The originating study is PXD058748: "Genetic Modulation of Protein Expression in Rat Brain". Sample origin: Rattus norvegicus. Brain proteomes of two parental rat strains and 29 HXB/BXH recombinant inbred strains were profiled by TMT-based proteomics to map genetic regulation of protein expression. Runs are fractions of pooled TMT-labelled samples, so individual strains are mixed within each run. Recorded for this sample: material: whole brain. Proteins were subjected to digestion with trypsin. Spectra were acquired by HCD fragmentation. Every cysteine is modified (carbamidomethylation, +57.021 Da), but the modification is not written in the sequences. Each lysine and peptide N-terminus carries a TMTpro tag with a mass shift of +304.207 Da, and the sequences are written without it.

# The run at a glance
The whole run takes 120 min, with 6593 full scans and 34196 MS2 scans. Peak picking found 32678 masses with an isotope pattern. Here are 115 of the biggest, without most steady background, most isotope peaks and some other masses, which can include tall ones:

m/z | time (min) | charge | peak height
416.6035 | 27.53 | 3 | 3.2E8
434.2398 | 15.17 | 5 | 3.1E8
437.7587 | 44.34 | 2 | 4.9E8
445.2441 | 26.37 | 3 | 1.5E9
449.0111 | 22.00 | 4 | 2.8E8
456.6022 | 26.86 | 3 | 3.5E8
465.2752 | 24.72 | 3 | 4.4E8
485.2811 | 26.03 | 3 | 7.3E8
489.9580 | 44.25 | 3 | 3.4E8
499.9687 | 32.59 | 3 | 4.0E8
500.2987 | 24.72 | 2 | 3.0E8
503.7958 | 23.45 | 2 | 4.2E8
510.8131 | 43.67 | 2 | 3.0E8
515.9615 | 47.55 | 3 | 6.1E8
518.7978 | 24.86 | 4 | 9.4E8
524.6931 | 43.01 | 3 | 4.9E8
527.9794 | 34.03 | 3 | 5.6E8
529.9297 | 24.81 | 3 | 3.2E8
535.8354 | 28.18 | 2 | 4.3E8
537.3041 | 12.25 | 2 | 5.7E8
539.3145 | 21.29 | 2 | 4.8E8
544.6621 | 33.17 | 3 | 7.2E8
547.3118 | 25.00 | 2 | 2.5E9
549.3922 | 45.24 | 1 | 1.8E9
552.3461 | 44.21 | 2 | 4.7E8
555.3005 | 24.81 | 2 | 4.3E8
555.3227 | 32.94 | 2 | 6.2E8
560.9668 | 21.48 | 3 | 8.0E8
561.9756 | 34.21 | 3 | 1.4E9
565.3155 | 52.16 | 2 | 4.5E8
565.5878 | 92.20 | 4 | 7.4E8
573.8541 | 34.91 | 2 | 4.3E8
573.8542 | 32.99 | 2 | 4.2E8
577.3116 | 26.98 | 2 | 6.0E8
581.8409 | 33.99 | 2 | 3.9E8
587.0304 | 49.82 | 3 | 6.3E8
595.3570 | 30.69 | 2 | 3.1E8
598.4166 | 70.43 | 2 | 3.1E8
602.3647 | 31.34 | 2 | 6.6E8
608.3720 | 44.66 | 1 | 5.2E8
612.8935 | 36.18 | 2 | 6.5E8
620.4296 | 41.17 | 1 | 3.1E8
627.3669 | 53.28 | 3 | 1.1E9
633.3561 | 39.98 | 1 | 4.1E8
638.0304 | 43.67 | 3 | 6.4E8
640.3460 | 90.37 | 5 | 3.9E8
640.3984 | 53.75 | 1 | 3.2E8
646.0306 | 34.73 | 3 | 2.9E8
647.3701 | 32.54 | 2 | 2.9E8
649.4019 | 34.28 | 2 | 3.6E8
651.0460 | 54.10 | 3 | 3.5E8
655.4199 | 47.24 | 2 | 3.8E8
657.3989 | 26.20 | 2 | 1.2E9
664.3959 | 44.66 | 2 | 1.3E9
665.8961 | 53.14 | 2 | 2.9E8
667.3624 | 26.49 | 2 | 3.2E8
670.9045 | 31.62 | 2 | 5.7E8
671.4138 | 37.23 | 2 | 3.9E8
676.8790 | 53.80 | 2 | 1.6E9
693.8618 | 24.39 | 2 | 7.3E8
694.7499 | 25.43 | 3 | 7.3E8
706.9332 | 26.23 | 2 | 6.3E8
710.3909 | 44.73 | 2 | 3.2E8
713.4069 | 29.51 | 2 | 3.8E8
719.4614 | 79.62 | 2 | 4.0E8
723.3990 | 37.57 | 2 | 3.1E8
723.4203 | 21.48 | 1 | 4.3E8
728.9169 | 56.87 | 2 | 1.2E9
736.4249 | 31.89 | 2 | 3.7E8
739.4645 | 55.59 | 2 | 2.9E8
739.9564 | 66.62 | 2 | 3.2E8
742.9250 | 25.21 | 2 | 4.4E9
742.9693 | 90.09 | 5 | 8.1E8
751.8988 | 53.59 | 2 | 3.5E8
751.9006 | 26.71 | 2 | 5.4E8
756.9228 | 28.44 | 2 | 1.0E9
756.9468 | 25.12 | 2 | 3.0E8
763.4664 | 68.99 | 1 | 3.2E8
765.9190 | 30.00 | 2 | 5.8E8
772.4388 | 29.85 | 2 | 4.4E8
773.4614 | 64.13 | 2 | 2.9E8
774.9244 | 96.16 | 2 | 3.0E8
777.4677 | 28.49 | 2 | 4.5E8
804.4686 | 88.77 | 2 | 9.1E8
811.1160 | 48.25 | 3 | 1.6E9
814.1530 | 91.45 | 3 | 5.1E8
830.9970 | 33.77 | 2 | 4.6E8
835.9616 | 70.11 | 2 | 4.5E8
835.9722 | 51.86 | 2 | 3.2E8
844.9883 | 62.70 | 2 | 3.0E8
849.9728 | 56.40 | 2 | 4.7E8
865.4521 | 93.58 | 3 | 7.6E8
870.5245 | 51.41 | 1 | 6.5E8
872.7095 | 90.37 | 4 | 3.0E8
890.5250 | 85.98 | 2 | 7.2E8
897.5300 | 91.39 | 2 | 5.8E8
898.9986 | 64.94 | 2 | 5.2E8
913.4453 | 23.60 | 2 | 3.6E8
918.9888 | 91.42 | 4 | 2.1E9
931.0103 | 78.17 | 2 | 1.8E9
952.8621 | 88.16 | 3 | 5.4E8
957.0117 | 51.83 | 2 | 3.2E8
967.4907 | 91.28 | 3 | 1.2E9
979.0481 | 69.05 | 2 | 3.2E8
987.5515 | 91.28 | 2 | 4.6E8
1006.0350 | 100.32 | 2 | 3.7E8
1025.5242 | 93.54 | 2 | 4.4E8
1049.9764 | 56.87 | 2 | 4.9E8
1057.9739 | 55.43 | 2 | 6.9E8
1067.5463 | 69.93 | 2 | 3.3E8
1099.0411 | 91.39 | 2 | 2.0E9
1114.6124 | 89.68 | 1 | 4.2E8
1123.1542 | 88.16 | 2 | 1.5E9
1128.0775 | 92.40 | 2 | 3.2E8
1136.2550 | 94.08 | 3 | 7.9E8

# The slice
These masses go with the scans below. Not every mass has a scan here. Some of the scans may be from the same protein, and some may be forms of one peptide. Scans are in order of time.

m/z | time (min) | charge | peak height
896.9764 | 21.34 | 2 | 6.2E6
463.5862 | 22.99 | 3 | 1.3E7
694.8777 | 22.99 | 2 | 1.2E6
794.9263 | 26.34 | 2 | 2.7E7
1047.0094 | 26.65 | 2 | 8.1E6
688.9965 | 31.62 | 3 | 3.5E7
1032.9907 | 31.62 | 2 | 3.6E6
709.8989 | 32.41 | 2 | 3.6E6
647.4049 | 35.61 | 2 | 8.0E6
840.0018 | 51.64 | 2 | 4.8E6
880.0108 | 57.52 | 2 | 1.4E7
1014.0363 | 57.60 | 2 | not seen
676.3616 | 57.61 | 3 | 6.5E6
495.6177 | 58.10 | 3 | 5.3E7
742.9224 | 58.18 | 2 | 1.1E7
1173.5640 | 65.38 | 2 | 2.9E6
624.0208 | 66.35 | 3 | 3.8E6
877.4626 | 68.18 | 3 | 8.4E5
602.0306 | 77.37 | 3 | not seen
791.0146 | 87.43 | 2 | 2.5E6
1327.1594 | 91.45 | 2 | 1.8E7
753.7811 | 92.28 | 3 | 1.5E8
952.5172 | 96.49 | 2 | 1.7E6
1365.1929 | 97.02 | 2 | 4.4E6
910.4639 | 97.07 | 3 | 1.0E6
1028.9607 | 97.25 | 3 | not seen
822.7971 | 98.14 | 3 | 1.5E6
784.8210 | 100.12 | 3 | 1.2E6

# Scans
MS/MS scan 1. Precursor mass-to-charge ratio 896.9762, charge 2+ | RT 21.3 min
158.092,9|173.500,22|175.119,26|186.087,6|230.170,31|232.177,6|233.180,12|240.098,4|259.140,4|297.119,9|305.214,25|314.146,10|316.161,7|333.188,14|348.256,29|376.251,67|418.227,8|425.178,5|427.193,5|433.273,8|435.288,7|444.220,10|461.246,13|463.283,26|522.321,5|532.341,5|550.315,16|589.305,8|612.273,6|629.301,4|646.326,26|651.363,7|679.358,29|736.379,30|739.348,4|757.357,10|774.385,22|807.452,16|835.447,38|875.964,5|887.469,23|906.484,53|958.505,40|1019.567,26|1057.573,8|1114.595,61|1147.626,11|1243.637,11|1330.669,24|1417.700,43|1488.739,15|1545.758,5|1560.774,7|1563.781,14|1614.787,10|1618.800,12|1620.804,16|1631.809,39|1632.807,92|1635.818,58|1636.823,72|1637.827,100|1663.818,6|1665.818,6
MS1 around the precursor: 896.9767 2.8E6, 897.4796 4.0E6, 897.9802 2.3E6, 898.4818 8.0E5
First choice: ASSEGVAIQGQQGTR, 0.99
From: Nucleoporin 205 (Nup205, A0A8I5ZJ67)
Fragment ions: 158.092 is y1-17, 175.119 is y1, 186.087 is int. QG, 259.140 is y2-17, 305.214 is intact tag, 314.146 is int. QGQ, 316.161 is y3-17, 333.188 is y3, 348.256 is a1, 376.251 is b1, 435.288 is a2, 444.220 is y4-17, 461.246 is y4, 463.283 is b2, 522.321 is a3, 550.315 is b3, 589.305 is y5, 629.301 is y6-17, 646.326 is y6, 651.363 is a4, 679.358 is b4, 736.379 is b5, 757.357 is y7-17, 774.385 is y7, 807.452 is a6, 835.447 is b6, 887.469 is y8, 906.484 is b7, 958.505 is y9, 1019.567 is b8, 1057.573 is y10, 1114.595 is y11, 1147.626 is b9, 1243.637 is y12, 1330.669 is y13, 1417.700 is y14

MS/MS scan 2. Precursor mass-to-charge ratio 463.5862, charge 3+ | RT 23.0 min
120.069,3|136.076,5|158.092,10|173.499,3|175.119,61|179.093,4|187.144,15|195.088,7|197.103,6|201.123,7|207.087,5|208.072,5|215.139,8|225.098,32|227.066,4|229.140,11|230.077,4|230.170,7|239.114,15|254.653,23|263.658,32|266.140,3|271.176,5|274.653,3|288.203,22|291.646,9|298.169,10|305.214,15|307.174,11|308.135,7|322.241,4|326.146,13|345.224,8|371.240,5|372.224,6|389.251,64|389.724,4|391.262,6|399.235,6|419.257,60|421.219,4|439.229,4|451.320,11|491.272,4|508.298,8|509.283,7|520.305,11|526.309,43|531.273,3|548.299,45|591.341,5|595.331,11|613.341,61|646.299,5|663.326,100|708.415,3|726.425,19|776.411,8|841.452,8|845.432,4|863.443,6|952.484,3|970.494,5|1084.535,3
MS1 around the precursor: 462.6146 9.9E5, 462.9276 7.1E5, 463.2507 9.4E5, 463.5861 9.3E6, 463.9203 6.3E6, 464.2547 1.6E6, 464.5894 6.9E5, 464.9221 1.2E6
First choice: NEDLSHTLR, 0.99
From: Janus kinase and microtubule interacting protein 3 (Jakmip3, D3ZXX4)
Fragment ions: 158.092 is y1-17, 175.119 is y1, 187.144 is int. TL-28, 197.103 is int. SH-28, 201.123 is int. LS, 207.087 is int. SH-18, 215.139 is int. TL, 225.098 is int. SH, 239.114 is int. HT, 254.653 is y4-18^2, 263.658 is y4^2, 271.176 is y2-17, 288.203 is y2, 298.169 is y5-18^2, 305.214 is intact tag, 307.174 is y5^2, 308.135 is int. SHT-18, 326.146 is int. SHT, 371.240 is y3-18, 372.224 is y3-17, 389.251 is y3, 391.262 is a1, 419.257 is b1, 439.229 is int. LSHT, 508.298 is y4-18, 509.283 is y4-17, 520.305 is a2, 526.309 is y4, 531.273 is b2-17, 548.299 is b2, 595.331 is y5-18, 613.341 is y5, 646.299 is b3-17, 663.326 is b3, 708.415 is y6-18, 726.425 is y6, 776.411 is b4, 841.452 is y7, 845.432 is b5-18, 863.443 is b5, 952.484 is y8-18, 970.494 is y8

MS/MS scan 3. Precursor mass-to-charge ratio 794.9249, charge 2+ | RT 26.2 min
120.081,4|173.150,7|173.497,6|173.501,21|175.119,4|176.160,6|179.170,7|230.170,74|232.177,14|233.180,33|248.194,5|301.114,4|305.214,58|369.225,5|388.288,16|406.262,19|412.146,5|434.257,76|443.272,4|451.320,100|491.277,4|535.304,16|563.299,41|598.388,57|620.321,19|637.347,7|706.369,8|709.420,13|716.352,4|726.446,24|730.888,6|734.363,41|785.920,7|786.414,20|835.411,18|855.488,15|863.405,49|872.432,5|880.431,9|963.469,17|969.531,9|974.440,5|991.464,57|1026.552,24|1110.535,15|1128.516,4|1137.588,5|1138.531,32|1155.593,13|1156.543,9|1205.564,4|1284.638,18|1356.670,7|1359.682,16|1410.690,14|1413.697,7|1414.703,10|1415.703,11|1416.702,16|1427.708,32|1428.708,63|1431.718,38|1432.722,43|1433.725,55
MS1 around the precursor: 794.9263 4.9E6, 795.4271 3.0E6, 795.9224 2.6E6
First choice: EEGNEQFK, 0.99
From: Tetratricopeptide repeat domain 1 (Ttc1, A0ABK0LFF9)
Fragment ions: 120.081 is immonium F, 301.114 is int. EGN, 305.214 is intact tag, 406.262 is a1, 434.257 is b1, 451.320 is y1, 535.304 is a2, 563.299 is b2, 598.388 is y2, 620.321 is b3, 706.369 is a4, 709.420 is y3-17, 716.352 is b4-18, 726.446 is y3, 734.363 is b4, 785.920 is prec-18^2, 786.414 is prec-17^2, 835.411 is a5, 855.488 is y4, 863.405 is b5, 963.469 is a6, 969.531 is y5, 974.440 is b6-17, 991.464 is b6, 1026.552 is y6, 1110.535 is a7, 1137.588 is y7-18, 1138.531 is b7, 1155.593 is y7

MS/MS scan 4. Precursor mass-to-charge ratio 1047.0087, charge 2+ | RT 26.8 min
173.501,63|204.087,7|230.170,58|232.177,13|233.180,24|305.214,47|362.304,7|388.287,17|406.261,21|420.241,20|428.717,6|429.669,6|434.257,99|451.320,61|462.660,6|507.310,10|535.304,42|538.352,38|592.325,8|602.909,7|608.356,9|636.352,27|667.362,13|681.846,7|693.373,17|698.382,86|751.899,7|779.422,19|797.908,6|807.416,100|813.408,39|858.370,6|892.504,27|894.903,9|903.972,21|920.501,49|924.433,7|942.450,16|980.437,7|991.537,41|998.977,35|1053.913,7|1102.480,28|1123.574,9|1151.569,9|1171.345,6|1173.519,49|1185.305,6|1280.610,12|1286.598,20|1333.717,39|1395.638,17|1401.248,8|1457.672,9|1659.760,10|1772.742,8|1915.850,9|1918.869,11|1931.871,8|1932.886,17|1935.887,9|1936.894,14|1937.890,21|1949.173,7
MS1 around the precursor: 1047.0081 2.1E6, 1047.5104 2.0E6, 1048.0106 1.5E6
First choice: ETTGNIACEDCSK, 0.99
From: Voltage-dependent calcium channel subunit alpha-2/delta-3 (Cacna2d3, Q8CFG5)
Fragment ions: 305.214 is intact tag, 406.261 is a1, 434.257 is b1, 451.320 is y1, 507.310 is a2, 535.304 is b2, 538.352 is y2, 608.356 is a3, 636.352 is b3, 693.373 is b4, 698.382 is y3, 779.422 is a5, 807.416 is b5, 813.408 is y4, 892.504 is a6, 920.501 is b6, 924.433 is y5-18, 942.450 is y5, 991.537 is b7, 1102.480 is y6, 1123.574 is a8, 1151.569 is b8, 1173.519 is y7, 1280.610 is b9, 1286.598 is y8, 1395.638 is b10, 1457.672 is y10, 1659.760 is y12

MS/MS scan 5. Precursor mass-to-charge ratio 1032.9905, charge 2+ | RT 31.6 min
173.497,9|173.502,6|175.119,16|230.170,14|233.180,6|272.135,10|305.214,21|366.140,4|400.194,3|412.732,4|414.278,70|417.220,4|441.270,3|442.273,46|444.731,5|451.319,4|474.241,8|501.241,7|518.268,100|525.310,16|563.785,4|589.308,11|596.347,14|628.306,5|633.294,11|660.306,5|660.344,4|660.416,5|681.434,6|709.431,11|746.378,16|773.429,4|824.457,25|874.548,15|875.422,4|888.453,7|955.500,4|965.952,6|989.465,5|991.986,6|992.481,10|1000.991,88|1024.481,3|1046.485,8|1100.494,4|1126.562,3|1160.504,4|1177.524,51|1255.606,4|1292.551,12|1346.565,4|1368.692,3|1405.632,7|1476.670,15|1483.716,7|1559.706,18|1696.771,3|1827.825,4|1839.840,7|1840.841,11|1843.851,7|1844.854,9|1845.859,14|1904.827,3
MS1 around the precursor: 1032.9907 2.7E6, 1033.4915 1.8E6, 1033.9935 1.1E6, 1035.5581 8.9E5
First choice: HM[+15.9949]ALDMGNEIDTQNR, 0.99
From: Synaptosomal-associated protein 25 (Snap25, P60881)
Fragment ions: 175.119 is y1, 272.135 is y2-17, 305.214 is intact tag, 400.194 is y3-17, 414.278 is a1, 417.220 is y3, 442.273 is b1, 501.241 is y4-17, 518.268 is y4, 525.310 is b2-64, 589.308 is b2, 596.347 is b3-64, 633.294 is y5, 660.306 is b9^2, 660.344 is b3, 709.431 is b4-64, 746.378 is y6, 773.429 is b4, 824.457 is b5-64, 875.422 is y7, 888.453 is b5, 955.500 is b6-64, 989.465 is y8, 1000.991 is prec-64^2, 1024.481 is prec-17^2, 1046.485 is y9, 1126.562 is b8-64, 1160.504 is y10-17, 1177.524 is y10, 1255.606 is b9-64, 1292.551 is y11, 1368.692 is b10-64, 1405.632 is y12, 1476.670 is y13, 1483.716 is b11-64, 1559.706 is y14-64

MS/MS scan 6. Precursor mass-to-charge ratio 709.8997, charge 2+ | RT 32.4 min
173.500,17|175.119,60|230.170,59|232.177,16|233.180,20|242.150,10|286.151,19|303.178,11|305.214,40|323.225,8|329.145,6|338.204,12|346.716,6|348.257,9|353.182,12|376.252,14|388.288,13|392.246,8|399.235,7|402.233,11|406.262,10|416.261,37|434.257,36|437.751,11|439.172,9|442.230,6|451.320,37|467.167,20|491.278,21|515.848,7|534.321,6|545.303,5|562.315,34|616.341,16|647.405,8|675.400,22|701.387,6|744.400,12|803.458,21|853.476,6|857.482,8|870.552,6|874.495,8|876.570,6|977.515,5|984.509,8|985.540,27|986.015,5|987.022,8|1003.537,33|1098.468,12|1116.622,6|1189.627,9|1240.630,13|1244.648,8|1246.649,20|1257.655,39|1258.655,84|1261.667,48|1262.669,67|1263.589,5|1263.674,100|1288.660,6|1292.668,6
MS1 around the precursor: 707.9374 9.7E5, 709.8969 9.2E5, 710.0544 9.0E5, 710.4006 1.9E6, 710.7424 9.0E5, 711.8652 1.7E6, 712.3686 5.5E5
First choice: EQLQAEIQR, 0.99
From: Janus kinase and microtubule interacting protein 3 (Jakmip3, D3ZXX4)
Fragment ions: 175.119 is y1, 286.151 is y2-17, 303.178 is y2, 305.214 is intact tag, 329.145 is int. QAE, 399.235 is y3-17, 406.262 is a1, 416.261 is y3, 434.257 is b1, 442.230 is int. LQAE, 534.321 is a2, 545.303 is y4, 562.315 is b2, 616.341 is y5, 647.405 is a3, 675.400 is b3, 701.387 is prec-17^2, 744.400 is y6, 803.458 is b4, 857.482 is y7, 874.495 is b5, 985.540 is y8, 1003.537 is b6, 1116.622 is b7

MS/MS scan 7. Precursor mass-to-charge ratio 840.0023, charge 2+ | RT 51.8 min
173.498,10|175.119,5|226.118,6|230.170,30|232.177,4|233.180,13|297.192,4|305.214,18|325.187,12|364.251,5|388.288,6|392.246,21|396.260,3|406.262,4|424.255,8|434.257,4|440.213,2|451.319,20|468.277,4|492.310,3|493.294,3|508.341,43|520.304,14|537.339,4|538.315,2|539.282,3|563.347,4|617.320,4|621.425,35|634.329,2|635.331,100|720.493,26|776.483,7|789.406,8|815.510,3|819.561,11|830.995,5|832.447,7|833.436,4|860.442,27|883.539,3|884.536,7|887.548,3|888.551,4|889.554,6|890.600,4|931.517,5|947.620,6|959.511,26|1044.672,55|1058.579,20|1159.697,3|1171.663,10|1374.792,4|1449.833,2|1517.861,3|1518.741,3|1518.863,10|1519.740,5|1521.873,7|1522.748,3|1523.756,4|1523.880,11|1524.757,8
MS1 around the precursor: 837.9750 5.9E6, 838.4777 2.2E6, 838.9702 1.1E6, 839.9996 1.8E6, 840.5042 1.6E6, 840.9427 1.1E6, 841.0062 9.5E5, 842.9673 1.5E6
First choice: SQDPGAVVLGK, 0.99
From: Phospholipid-transporting ATPase (Atp8a1, A6JDA0)
Fragment ions: 226.118 is int. PGA, 305.214 is intact tag, 325.187 is int. PGAV, 364.251 is a1, 392.246 is b1, 424.255 is int. PGAVV, 451.319 is y1, 492.310 is a2, 508.341 is y2, 520.304 is b2, 537.339 is int. PGAVVL, 617.320 is b3-18, 621.425 is y3, 635.331 is b3, 720.493 is y4, 789.406 is b5, 819.561 is y5, 830.995 is prec-18^2, 832.447 is a6, 860.442 is b6, 890.600 is y6, 931.517 is a7, 947.620 is y7, 959.511 is b7, 1044.672 is y8, 1058.579 is b8, 1159.697 is y9, 1171.663 is b9

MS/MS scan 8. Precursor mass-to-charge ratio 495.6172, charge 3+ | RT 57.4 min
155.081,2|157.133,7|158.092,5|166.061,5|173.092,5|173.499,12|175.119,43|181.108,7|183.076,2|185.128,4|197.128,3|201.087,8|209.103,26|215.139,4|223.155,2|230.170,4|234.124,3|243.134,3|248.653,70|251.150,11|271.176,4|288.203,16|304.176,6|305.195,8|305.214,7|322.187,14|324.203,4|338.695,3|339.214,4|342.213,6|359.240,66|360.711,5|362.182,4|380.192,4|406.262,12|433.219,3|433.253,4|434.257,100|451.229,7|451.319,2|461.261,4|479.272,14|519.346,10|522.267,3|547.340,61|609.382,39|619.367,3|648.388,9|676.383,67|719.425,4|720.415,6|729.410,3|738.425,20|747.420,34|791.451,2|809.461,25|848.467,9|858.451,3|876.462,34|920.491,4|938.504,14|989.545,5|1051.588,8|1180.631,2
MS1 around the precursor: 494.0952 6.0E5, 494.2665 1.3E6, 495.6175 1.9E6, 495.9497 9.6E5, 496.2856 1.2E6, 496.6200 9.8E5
First choice: EIEAEIHALR, 0.99
From: Neurofilament medium polypeptide (Nefm, P12839)
Fragment ions: 157.133 is int. AL-28, 158.092 is y1-17, 173.092 is int. EA-28, 175.119 is y1, 181.108 is int. HA-28, 183.076 is int. EA-18, 185.128 is int. AL, 201.087 is int. EA, 209.103 is int. HA, 215.139 is int. IE-28, 223.155 is int. IH-28, 243.134 is int. IE, 248.653 is y4^2, 251.150 is int. IH, 271.176 is y2-17, 288.203 is y2, 305.195 is y5^2, 305.214 is intact tag, 322.187 is int. IHA, 342.213 is y3-17, 359.240 is y3, 360.711 is y6-18^2, 362.182 is int. EIH-18, 380.192 is int. EIH, 406.262 is a1, 434.257 is b1, 451.229 is int. AEIH, 479.272 is y4-17, 519.346 is a2, 547.340 is b2, 609.382 is y5, 648.388 is a3, 676.383 is b3, 719.425 is a4, 720.415 is y6-18, 729.410 is b4-18, 738.425 is y6, 747.420 is b4, 791.451 is y7-18, 809.461 is y7, 848.467 is a5, 858.451 is b5-18, 876.462 is b5, 920.491 is y8-18, 938.504 is y8, 989.545 is b6, 1051.588 is y9

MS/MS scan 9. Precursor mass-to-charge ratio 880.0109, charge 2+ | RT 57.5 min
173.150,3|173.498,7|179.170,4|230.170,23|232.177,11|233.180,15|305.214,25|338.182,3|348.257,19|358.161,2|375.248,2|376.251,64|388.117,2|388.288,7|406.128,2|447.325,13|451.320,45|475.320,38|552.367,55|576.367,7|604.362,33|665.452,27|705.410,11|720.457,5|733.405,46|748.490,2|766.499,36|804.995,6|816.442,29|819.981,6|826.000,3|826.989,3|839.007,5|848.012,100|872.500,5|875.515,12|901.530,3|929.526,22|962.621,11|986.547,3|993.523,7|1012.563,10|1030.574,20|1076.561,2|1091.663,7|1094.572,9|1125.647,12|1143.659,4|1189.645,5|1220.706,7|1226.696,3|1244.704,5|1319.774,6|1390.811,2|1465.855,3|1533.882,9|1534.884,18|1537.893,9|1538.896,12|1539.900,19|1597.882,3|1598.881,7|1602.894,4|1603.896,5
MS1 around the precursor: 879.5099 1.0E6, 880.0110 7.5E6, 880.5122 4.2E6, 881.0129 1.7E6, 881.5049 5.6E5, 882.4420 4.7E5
First choice: AVEEM[+15.9949]ITITK, 0.99
From: Neurofilament medium polypeptide (Nefm, P12839)
Fragment ions: 305.214 is intact tag, 348.257 is a1, 358.161 is int. VEE, 376.251 is b1, 388.117 is int. EEM[+15.9949]-18, 406.128 is int. EEM[+15.9949], 447.325 is a2, 451.320 is y1, 475.320 is b2, 552.367 is y2, 576.367 is a3, 604.362 is b3, 665.452 is y3, 705.410 is a4, 733.405 is b4, 748.490 is y4-18, 766.499 is y4, 816.442 is b5-64, 848.012 is prec-64^2, 929.526 is b6-64, 962.621 is y6-64, 993.523 is b6, 1030.574 is b7-64, 1076.561 is b7-18, 1091.663 is y7-64, 1094.572 is b7, 1143.659 is b8-64, 1189.645 is b8-18, 1220.706 is y8-64, 1244.704 is b9-64, 1319.774 is y9-64

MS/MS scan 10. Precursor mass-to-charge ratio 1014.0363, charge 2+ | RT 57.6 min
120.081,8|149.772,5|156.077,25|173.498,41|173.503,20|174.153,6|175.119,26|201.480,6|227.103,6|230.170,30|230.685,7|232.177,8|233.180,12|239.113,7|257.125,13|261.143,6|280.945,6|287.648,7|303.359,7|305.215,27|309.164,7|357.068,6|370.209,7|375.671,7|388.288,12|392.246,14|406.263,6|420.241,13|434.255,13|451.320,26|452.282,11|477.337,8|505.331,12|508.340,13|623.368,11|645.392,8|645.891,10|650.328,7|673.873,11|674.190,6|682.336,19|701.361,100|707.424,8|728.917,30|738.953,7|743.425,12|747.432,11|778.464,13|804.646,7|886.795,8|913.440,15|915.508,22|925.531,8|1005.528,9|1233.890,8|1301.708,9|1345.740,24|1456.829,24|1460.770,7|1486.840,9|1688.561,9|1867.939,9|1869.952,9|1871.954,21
First choice: FDDKPDYSYLR, 0.98
From: Casein kinase I isoform delta (Csnk1d, Q06486)
Fragment ions: 120.081 is immonium F, 175.119 is y1, 305.215 is intact tag, 452.282 is b1, 645.392 is int. DKP, 682.336 is b3, 701.361 is y5, 913.440 is y7, 1005.528 is prec-17^2, 1345.740 is y8, 1460.770 is y9

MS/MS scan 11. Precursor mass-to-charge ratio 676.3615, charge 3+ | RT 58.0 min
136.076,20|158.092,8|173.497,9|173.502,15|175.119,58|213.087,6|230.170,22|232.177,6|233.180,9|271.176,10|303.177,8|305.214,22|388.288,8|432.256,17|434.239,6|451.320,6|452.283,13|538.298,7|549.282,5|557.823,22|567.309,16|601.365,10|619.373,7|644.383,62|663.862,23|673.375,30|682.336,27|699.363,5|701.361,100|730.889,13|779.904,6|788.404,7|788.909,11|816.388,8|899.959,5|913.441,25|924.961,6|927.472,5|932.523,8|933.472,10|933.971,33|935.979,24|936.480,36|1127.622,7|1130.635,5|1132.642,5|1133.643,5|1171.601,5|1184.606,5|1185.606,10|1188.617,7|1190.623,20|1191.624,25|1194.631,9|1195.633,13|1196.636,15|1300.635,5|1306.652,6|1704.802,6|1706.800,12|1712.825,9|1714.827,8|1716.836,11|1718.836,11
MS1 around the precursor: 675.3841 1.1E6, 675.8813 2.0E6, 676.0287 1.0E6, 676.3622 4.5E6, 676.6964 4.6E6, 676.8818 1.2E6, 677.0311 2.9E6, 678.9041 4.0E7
The same neutral mass as scan 10, at another charge and at about the same time. Recurring here: scan 10's b1, b3, y1, y5 and y7.
First choice: FDDKPDYSYLR, 0.99
From: Casein kinase I isoform delta (Csnk1d, Q06486)
Fragment ions: 136.076 is immonium Y, 158.092 is y1-17, 175.119 is y1, 213.087 is int. PD, 271.176 is y2-17, 305.214 is intact tag, 434.239 is y3-17, 452.283 is b1, 538.298 is y4, 557.823 is b4^2, 567.309 is b2, 663.862 is b6^2, 673.375 is y8^2, 682.336 is b3, 701.361 is y5, 730.889 is y9^2, 779.904 is b8-18^2, 788.404 is y10^2, 788.909 is b8^2, 816.388 is y6, 913.441 is y7

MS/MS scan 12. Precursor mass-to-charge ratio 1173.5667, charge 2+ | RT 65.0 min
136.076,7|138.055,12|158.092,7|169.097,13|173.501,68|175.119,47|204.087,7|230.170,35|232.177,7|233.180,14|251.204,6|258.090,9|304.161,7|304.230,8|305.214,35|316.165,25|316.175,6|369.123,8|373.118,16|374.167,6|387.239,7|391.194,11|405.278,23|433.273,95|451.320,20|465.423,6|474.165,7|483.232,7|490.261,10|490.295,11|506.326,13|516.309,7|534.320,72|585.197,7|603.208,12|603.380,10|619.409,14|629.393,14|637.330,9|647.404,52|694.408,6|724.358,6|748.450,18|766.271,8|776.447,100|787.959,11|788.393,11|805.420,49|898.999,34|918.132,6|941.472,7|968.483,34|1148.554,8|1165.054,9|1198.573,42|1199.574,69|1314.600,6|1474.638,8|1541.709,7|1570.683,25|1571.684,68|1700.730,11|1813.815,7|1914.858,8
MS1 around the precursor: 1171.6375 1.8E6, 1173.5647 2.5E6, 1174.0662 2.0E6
First choice: QTLEPCDTEYPAFVSER, 0.99
From: Voltage-dependent calcium channel subunit alpha-2/delta-3 (Cacna2d3, Q8CFG5)
Fragment ions: 136.076 is immonium Y, 158.092 is y1-17, 169.097 is int. PA, 175.119 is y1, 258.090 is int. PC, 304.161 is y2, 305.214 is intact tag, 316.165 is int. PAF, 373.118 is int. PCD, 374.167 is y3-17, 391.194 is y3, 405.278 is a1, 433.273 is b1, 474.165 is int. PCDT, 490.261 is y4, 506.326 is a2, 516.309 is b2-18, 534.320 is b2, 603.208 is int. PCDTE, 619.409 is a3, 629.393 is b3-18, 637.330 is y5, 647.404 is b3, 748.450 is a4, 766.271 is int. PCDTEY, 776.447 is b4, 788.393 is y7-17, 805.420 is y7, 968.483 is y8, 1148.554 is b7, 1165.054 is prec-17^2, 1198.573 is y10, 1541.709 is b10, 1570.683 is y13

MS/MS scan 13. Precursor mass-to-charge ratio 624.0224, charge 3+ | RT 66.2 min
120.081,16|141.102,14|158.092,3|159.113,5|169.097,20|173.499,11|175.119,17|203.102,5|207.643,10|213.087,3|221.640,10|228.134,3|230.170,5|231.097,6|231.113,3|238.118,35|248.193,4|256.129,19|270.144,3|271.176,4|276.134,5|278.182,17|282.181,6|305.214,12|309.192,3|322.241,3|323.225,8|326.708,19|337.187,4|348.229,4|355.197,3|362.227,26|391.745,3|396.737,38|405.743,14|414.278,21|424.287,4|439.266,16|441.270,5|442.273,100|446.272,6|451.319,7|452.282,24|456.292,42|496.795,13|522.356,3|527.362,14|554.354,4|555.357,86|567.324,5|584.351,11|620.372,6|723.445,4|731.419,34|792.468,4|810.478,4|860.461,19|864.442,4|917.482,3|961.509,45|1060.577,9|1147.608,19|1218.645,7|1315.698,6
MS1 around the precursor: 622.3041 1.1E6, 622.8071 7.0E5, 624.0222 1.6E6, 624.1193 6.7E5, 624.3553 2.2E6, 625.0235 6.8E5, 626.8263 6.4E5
First choice: HLPASVTEFQPALR, 0.99
From: Conserved oligomeric Golgi complex subunit 1 (Cog1, A0A8I6AFV4)
Fragment ions: 120.081 is immonium F, 141.102 is int. PA-28, 158.092 is y1-17, 169.097 is int. PA, 175.119 is y1, 203.102 is int. TE-28, 213.087 is int. TE-18, 221.640 is b1^2, 231.097 is int. TE, 238.118 is int. PAS-18, 256.129 is int. PAS, 271.176 is y2-17, 276.134 is int. FQ, 278.182 is b2^2, 282.181 is int. LPA, 305.214 is intact tag, 326.708 is b3^2, 355.197 is int. PASV, 362.227 is b4^2, 396.737 is b5-18^2, 405.743 is b5^2, 414.278 is a1, 439.266 is y4-17, 442.273 is b1, 446.272 is b6-18^2, 456.292 is y4, 496.795 is b7-18^2, 527.362 is a2, 555.357 is b2, 567.324 is y5-17, 584.351 is y5, 723.445 is b4, 731.419 is y6, 792.468 is b5-18, 810.478 is b5, 860.461 is y7, 961.509 is y8, 1060.577 is y9, 1147.608 is y10, 1218.645 is y11, 1315.698 is y12

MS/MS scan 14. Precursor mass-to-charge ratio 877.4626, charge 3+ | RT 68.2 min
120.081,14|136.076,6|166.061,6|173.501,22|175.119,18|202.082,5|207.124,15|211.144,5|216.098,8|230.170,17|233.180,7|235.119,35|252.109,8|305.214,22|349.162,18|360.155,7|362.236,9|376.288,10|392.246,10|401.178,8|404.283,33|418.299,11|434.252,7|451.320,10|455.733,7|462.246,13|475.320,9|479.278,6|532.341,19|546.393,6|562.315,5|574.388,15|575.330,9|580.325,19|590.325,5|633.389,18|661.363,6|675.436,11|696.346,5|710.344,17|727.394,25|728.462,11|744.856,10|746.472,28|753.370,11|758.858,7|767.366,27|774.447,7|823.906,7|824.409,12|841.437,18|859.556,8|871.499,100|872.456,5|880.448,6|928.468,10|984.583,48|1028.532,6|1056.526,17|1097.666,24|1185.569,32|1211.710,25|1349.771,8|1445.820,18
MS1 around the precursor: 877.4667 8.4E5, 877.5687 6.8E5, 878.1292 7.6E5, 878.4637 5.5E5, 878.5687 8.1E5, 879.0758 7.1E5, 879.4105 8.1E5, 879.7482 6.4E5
First choice: SSTFNSQEPHNILPLASSQIR, 0.99
From: Conserved oligomeric Golgi complex subunit 1 (Cog1, A0A8I6AFV4)
Fragment ions: 120.081 is immonium F, 175.119 is y1, 202.082 is int. NS, 207.124 is int. PH-28, 211.144 is int. LP, 216.098 is int. SQ, 235.119 is int. PH, 252.109 is int. HN, 305.214 is intact tag, 349.162 is int. PHN, 392.246 is b1, 462.246 is int. PHNI, 479.278 is b2, 562.315 is b3-18, 575.330 is int. PHNIL, 580.325 is b3, 590.325 is y5, 661.363 is y6, 710.344 is b10^2, 727.394 is b4, 758.858 is b11-17^2, 767.366 is b11^2, 774.447 is y7, 823.906 is b12^2, 824.409 is b5-17, 841.437 is b5, 871.499 is y8, 880.448 is b13^2, 928.468 is b6, 984.583 is y9, 1028.532 is a7, 1056.526 is b7, 1097.666 is y10, 1185.569 is b8, 1211.710 is y11, 1445.820 is y13

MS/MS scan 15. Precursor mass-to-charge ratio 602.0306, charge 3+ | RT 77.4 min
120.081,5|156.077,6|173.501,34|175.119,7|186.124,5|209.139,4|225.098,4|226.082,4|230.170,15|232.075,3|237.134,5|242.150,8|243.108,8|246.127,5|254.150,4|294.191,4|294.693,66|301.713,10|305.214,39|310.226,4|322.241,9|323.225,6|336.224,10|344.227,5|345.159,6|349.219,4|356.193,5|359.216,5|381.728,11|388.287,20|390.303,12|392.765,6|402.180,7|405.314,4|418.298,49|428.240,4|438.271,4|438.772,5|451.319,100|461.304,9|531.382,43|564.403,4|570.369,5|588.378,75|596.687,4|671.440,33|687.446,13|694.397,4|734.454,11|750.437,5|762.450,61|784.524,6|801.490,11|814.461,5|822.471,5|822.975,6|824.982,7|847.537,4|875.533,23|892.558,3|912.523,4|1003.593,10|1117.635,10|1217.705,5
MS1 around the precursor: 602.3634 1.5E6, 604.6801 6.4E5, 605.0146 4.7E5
First choice: LLACLQNVHK, 0.99
From: Huntingtin (Htt, P51111)
Fragment ions: 209.139 is int. VH-28, 232.075 is int. AC, 237.134 is int. VH, 242.150 is int. LQ, 243.108 is int. QN, 294.693 is y2^2, 305.214 is intact tag, 344.227 is y3^2, 345.159 is int. LAC, 356.193 is int. LQN, 390.303 is a1, 402.180 is int. CLQ, 418.298 is b1, 451.319 is y1, 531.382 is b2, 570.369 is y2-18, 588.378 is y2, 687.446 is y3, 734.454 is a4, 762.450 is b4, 801.490 is y4, 847.537 is a5, 875.533 is b5, 912.523 is y5-17, 1003.593 is b6, 1117.635 is b7

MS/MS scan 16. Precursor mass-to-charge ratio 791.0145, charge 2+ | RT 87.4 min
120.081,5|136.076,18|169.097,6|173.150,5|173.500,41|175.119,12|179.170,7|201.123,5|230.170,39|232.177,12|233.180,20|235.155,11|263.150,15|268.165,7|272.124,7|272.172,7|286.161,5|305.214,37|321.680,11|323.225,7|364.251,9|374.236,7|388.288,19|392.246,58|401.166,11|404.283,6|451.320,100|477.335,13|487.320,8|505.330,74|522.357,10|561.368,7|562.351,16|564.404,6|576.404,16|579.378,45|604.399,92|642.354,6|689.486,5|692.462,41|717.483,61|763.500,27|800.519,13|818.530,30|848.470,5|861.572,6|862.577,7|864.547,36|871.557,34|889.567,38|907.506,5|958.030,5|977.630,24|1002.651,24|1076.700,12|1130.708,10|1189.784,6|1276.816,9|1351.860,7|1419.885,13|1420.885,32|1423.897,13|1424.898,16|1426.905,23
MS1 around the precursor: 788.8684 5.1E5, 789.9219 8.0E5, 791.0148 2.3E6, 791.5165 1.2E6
First choice: SLVLTALQK, 0.99
From: Importin 4 (Predicted), isoform CRA_b (Ipo4, A6KH24)
Fragment ions: 305.214 is intact tag, 364.251 is a1, 392.246 is b1, 451.320 is y1, 477.335 is a2, 487.320 is b2-18, 505.330 is b2, 561.368 is y2-18, 562.351 is y2-17, 576.404 is a3, 579.378 is y2, 604.399 is b3, 689.486 is a4, 692.462 is y3, 717.483 is b4, 763.500 is y4, 800.519 is b5-18, 818.530 is b5, 861.572 is a6, 862.577 is a6 isotope, 864.547 is y5, 871.557 is b6-18, 889.567 is b6, 977.630 is y6, 1002.651 is b7, 1076.700 is y7, 1130.708 is b8, 1189.784 is y8

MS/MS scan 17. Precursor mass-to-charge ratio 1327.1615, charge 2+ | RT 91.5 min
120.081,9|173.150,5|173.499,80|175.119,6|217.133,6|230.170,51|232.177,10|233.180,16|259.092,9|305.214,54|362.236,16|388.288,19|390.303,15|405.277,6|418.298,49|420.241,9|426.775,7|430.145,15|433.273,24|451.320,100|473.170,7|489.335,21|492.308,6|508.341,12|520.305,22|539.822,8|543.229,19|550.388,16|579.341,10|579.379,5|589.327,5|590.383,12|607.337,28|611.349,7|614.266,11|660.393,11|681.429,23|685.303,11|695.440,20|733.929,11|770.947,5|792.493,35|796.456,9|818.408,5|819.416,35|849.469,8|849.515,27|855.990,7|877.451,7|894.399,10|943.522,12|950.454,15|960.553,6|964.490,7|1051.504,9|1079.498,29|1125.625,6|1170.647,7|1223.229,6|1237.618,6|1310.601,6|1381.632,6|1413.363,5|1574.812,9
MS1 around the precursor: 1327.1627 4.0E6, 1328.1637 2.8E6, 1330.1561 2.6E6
First choice: GASSPDMEPSYGGGLFDMVK, 0.99
From: DnaJ heat shock protein family (Hsp40) member C6 (Dnajc6, A0ABK0M496)
Fragment ions: 120.081 is immonium F, 305.214 is intact tag, 362.236 is b1, 405.277 is a2, 433.273 is b2, 451.320 is y1, 473.170 is int. PDME, 492.308 is a3, 520.305 is b3, 550.388 is y2, 579.341 is a4, 589.327 is b4-18, 607.337 is b4, 681.429 is y3, 796.456 is y4, 819.416 is b6, 943.522 is y5, 950.454 is b7, 1051.504 is a8, 1079.498 is b8, 1170.647 is y8, 1574.812 is y12
Apparently also in the isolation window: LATGSDDNCAAFFEGPPFK (2+, m/z 1326.66): 489.335 is b2, 590.383 is b3, 695.440 is y3, 792.493 is y4, 849.469 is b6, 849.515 is y5, 964.490 is b7, 1125.625 is y7

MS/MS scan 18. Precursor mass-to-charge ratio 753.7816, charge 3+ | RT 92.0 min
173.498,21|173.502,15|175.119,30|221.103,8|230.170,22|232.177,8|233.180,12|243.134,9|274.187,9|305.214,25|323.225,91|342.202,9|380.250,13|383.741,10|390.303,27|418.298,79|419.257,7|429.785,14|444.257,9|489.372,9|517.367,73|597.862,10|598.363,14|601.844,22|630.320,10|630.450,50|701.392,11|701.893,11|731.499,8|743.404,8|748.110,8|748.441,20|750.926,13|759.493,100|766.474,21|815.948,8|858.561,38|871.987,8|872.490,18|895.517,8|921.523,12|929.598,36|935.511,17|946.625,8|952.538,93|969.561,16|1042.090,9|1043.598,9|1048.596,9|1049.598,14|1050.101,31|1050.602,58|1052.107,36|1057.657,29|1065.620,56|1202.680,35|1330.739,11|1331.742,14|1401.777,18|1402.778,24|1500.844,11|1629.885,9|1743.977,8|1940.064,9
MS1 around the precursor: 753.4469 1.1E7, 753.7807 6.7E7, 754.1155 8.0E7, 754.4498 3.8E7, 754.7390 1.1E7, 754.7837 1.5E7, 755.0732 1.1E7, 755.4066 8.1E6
First choice: IVLRATDGELVSNTVVLR, 0.25
From: Chondroitin sulfate proteoglycan 4B (Cspg4b, D4AE71), if the peptide is right
Fragment ions: 175.119 is y1, 305.214 is intact tag, 342.202 is int. ELV, 390.303 is a1, 418.298 is b1, 489.372 is a2, 517.367 is b2, 630.450 is b3, 701.893 is y13^2, 748.110 is prec-17^3, 748.441 is prec-17^3 isotope, 871.987 is y16^2, 921.523 is y17^2, 1629.885 is y15

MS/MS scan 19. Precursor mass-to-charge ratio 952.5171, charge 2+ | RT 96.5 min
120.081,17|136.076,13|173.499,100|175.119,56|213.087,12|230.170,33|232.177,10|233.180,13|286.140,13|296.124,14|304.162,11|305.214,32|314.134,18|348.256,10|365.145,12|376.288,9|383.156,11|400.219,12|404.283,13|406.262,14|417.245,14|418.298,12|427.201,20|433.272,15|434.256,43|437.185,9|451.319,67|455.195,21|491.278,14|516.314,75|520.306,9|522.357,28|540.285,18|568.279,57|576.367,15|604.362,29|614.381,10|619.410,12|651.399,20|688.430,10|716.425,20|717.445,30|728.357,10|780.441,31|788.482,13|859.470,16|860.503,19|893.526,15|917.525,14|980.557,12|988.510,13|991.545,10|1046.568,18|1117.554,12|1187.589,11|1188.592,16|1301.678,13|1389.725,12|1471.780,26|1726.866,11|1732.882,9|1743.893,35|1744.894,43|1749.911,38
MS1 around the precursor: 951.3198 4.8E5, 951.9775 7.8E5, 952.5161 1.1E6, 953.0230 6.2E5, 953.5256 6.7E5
First choice: EGLLAEEINDVLER, 0.99
From: Utrophin (Utrn, G3V7L1)
Fragment ions: 175.119 is y1, 304.162 is y2, 305.214 is intact tag, 400.219 is y3-17, 406.262 is a1, 417.245 is y3, 434.256 is b1, 491.278 is b2, 516.314 is y4, 576.367 is a3, 604.362 is b3, 717.445 is b4, 728.357 is y6-17, 788.482 is b5, 917.525 is b6, 1046.568 is b7, 1187.589 is y10

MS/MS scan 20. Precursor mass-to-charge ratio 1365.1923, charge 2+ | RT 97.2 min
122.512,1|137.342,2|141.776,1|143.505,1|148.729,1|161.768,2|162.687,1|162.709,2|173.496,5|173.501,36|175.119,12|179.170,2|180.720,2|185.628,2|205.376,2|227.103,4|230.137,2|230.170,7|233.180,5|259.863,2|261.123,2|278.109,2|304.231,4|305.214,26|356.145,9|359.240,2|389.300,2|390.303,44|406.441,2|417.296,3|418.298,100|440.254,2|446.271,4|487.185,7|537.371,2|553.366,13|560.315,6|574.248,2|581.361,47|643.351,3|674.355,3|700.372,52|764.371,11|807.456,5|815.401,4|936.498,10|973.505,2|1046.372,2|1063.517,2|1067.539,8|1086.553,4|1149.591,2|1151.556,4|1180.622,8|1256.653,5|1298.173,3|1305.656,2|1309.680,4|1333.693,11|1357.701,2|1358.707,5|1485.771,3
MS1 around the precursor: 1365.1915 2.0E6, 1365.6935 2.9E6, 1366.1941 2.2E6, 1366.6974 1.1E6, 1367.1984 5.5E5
First choice: IYPEEMIQTGISAIDGM[+15.9949]NSIAR, 0.99
From: V-type proton ATPase subunit B, brain isoform (Atp6v1b2, P62815)
Fragment ions: 175.119 is y1, 227.103 is int. PE, 261.123 is int. YP, 305.214 is intact tag, 356.145 is int. PEE, 359.240 is y3, 390.303 is a1, 418.298 is b1, 446.271 is y4, 487.185 is int. PEEM, 553.366 is a2, 560.315 is y5, 581.361 is b2, 643.351 is y6-64, 700.372 is y7-64, 764.371 is y7, 807.456 is b4, 815.401 is y8-64, 936.498 is b5, 1063.517 is y10, 1067.539 is b6, 1086.553 is y11-64, 1180.622 is b7, 1256.653 is y13-64, 1357.701 is y14-64, 1485.771 is y15-64

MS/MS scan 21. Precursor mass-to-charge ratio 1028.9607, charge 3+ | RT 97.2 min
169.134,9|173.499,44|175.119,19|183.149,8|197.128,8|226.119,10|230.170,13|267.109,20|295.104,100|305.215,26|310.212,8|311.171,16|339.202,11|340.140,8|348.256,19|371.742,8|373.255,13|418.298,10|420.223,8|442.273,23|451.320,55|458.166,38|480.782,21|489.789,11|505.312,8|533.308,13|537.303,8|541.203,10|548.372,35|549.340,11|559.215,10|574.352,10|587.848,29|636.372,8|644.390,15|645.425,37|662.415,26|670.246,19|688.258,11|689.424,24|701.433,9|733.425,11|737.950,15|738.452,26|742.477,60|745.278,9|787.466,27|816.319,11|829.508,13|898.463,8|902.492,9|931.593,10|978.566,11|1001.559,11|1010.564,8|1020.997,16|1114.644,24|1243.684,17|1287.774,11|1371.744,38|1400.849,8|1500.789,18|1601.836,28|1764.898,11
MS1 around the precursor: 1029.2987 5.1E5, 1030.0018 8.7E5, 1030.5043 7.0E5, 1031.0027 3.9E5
First choice: HPPALGTPVLLPLPPPQLLSPPPK, 0.99
From: Protein capicua homolog (Cic, A0A8I6APH0)
Fragment ions: 305.215 is intact tag, 310.212 is int. PVL, 339.202 is int. PQL, 371.742 is y4^2, 420.223 is int. PPPQ, 442.273 is b1, 451.320 is y1, 480.782 is b7-18^2, 489.789 is b7^2, 533.308 is int. PPPQL, 537.303 is int. PPALGT, 548.372 is y2, 549.340 is int. PPQLL, 587.848 is b9^2, 636.372 is b3, 644.390 is b10^2, 645.425 is y3, 689.424 is y10^2, 737.950 is y11^2, 738.452 is y11^2 isotope, 742.477 is y4, 829.508 is y5, 978.566 is b7, 1287.774 is b10, 1400.849 is b11

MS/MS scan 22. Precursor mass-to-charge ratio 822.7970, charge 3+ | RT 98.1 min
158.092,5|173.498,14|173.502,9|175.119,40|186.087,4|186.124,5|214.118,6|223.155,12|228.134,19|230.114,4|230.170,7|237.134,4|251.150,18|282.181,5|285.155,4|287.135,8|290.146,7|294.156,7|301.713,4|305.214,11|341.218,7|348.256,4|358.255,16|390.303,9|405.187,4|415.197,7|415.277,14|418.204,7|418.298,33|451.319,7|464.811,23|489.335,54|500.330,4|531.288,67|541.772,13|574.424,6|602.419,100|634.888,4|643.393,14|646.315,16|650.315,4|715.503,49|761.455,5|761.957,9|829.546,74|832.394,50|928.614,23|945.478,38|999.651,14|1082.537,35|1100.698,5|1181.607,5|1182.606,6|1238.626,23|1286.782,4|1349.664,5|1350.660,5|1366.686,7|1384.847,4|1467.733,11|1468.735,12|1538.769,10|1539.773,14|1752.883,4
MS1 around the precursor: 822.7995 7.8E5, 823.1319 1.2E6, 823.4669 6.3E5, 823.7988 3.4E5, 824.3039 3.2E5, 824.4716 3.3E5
First choice: LALLNVATQGVHLWDLQDR, 0.99
From: WD repeat-containing protein 26 (Wdr26, F1LTR1)
Fragment ions: 158.092 is y1-17, 175.119 is y1, 186.087 is int. QG, 186.124 is int. NV-28, 214.118 is int. NV, 223.155 is int. HL-28, 228.134 is int. LN, 230.114 is int. TQ, 237.134 is int. VH, 251.150 is int. HL, 285.155 is int. NVA, 287.135 is int. TQG, 290.146 is y2, 294.156 is int. GVH, 305.214 is intact tag, 341.218 is int. LLN, 390.303 is a1, 415.197 is int. LWD, 418.204 is y3, 418.298 is b1, 489.335 is b2, 531.288 is y4, 541.772 is y8^2, 574.424 is a3, 602.419 is b3, 646.315 is y5, 715.503 is b4, 761.455 is b12^2, 761.957 is b12^2 isotope, 829.546 is b5, 832.394 is y6, 928.614 is b6, 945.478 is y7, 999.651 is b7, 1082.537 is y8, 1100.698 is b8, 1181.607 is y9, 1182.606 is y9 isotope, 1238.626 is y10, 1349.664 is y11-17, 1350.660 is y11-17 isotope, 1366.686 is y11, 1384.847 is b11, 1467.733 is y12, 1468.735 is y12 isotope, 1538.769 is y13, 1539.773 is y13 isotope

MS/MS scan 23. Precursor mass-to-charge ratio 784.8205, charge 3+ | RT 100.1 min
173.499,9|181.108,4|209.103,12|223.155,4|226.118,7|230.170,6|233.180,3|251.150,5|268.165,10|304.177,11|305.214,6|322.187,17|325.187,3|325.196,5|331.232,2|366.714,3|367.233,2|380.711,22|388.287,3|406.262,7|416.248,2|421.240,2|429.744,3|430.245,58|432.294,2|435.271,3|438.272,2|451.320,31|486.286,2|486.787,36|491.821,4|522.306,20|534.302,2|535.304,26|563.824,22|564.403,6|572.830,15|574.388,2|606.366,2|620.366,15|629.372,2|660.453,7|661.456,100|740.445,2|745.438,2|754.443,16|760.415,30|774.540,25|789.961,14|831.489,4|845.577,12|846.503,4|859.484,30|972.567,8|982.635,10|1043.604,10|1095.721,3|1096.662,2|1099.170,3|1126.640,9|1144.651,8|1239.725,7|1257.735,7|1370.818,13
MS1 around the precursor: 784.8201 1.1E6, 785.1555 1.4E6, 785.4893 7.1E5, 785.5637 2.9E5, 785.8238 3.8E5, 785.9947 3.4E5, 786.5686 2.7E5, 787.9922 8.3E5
First choice: TEPQVLATLLHALPLK, 0.99
From: Importin 4 (Predicted), isoform CRA_b (Ipo4, A6KH24)
Fragment ions: 181.108 is int. HA-28, 209.103 is int. HA, 223.155 is int. LH-28, 226.118 is int. PQ, 251.150 is int. LH, 305.214 is intact tag, 322.187 is int. LHA, 325.187 is int. PQV, 331.232 is y3^2, 406.262 is b1, 435.271 is int. LLHA, 438.272 is int. PQVL, 451.320 is y1, 491.821 is y6^2, 535.304 is b2, 564.403 is y2, 661.456 is y3, 745.438 is b11-18^2, 754.443 is b11^2, 760.415 is b4, 774.540 is y4, 789.961 is b12^2, 831.489 is a5, 845.577 is y5, 846.503 is b13^2, 859.484 is b5, 972.567 is b6, 982.635 is y6, 1043.604 is b7, 1095.721 is y7, 1126.640 is b8-18, 1144.651 is b8, 1239.725 is b9-18, 1257.735 is b9, 1370.818 is b10

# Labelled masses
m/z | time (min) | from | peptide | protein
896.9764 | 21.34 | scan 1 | ASSEGVAIQGQQGTR | Nup205
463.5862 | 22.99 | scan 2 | NEDLSHTLR | Jakmip3
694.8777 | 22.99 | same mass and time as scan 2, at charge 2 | NEDLSHTLR | Jakmip3
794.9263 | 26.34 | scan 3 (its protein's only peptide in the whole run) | EEGNEQFK | Ttc1 (rests on one peptide)
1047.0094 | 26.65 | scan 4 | ETTGNIACEDCSK | Cacna2d3
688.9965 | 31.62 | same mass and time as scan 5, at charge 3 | HM[+15.9949]ALDMGNEIDTQNR | Snap25
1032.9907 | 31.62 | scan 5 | HM[+15.9949]ALDMGNEIDTQNR | Snap25
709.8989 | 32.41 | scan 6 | EQLQAEIQR | Jakmip3
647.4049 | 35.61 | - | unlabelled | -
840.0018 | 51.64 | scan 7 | SQDPGAVVLGK | Atp8a1
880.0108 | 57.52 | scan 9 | AVEEM[+15.9949]ITITK | Nefm
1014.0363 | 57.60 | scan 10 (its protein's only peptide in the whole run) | FDDKPDYSYLR | Csnk1d (rests on one peptide)
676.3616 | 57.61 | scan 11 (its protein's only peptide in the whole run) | FDDKPDYSYLR | Csnk1d (rests on one peptide)
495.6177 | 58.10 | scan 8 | EIEAEIHALR | Nefm
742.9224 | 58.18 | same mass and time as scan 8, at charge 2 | EIEAEIHALR | Nefm
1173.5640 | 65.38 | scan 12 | QTLEPCDTEYPAFVSER | Cacna2d3
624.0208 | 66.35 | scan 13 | HLPASVTEFQPALR | Cog1
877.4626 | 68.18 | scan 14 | SSTFNSQEPHNILPLASSQIR | Cog1
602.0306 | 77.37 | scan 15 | LLACLQNVHK | Htt
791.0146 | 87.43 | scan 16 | SLVLTALQK | Ipo4
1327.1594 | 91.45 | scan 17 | GASSPDMEPSYGGGLFDMVK | Dnajc6
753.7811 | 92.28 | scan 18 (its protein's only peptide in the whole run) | IVLRATDGELVSNTVVLR (only a guess) | Cspg4b, if the peptide is right (rests on one peptide)
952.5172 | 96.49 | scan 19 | EGLLAEEINDVLER | Utrn
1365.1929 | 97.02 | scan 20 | IYPEEMIQTGISAIDGM[+15.9949]NSIAR | Atp6v1b2
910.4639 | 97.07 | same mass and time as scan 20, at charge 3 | IYPEEMIQTGISAIDGM[+15.9949]NSIAR | Atp6v1b2
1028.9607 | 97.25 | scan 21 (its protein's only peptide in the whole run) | HPPALGTPVLLPLPPPQLLSPPPK | Cic (rests on one peptide)
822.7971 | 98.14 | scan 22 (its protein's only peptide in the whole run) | LALLNVATQGVHLWDLQDR | Wdr26 (rests on one peptide)
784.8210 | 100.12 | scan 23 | TEPQVLATLLHALPLK | Ipo4

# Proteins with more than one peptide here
- Scans 2 and 6: 2 peptides of Janus kinase and microtubule interacting protein 3 (Jakmip3, D3ZXX4). These scans cover residues 348-356 and 537-545 of its 846 residues.
- Scans 4 and 12: 2 peptides of Voltage-dependent calcium channel subunit alpha-2/delta-3 (Cacna2d3, Q8CFG5). These scans cover residues 958-974 and 978-990 of its 1085 residues.
- Scans 8 and 9: 2 peptides of Neurofilament medium polypeptide (Nefm, P12839). These scans cover residues 127-136 and 673-682 of its 846 residues.
- Scans 13 and 14: 2 peptides of Conserved oligomeric Golgi complex subunit 1 (Cog1, A0A8I6AFV4). These scans cover residues 344-357 and 910-930 of its 1002 residues.
- Scans 16 and 23: 2 peptides of Importin 4 (Predicted), isoform CRA_b (Ipo4, A6KH24). These scans cover residues 82-90 and 977-992 of its 1081 residues.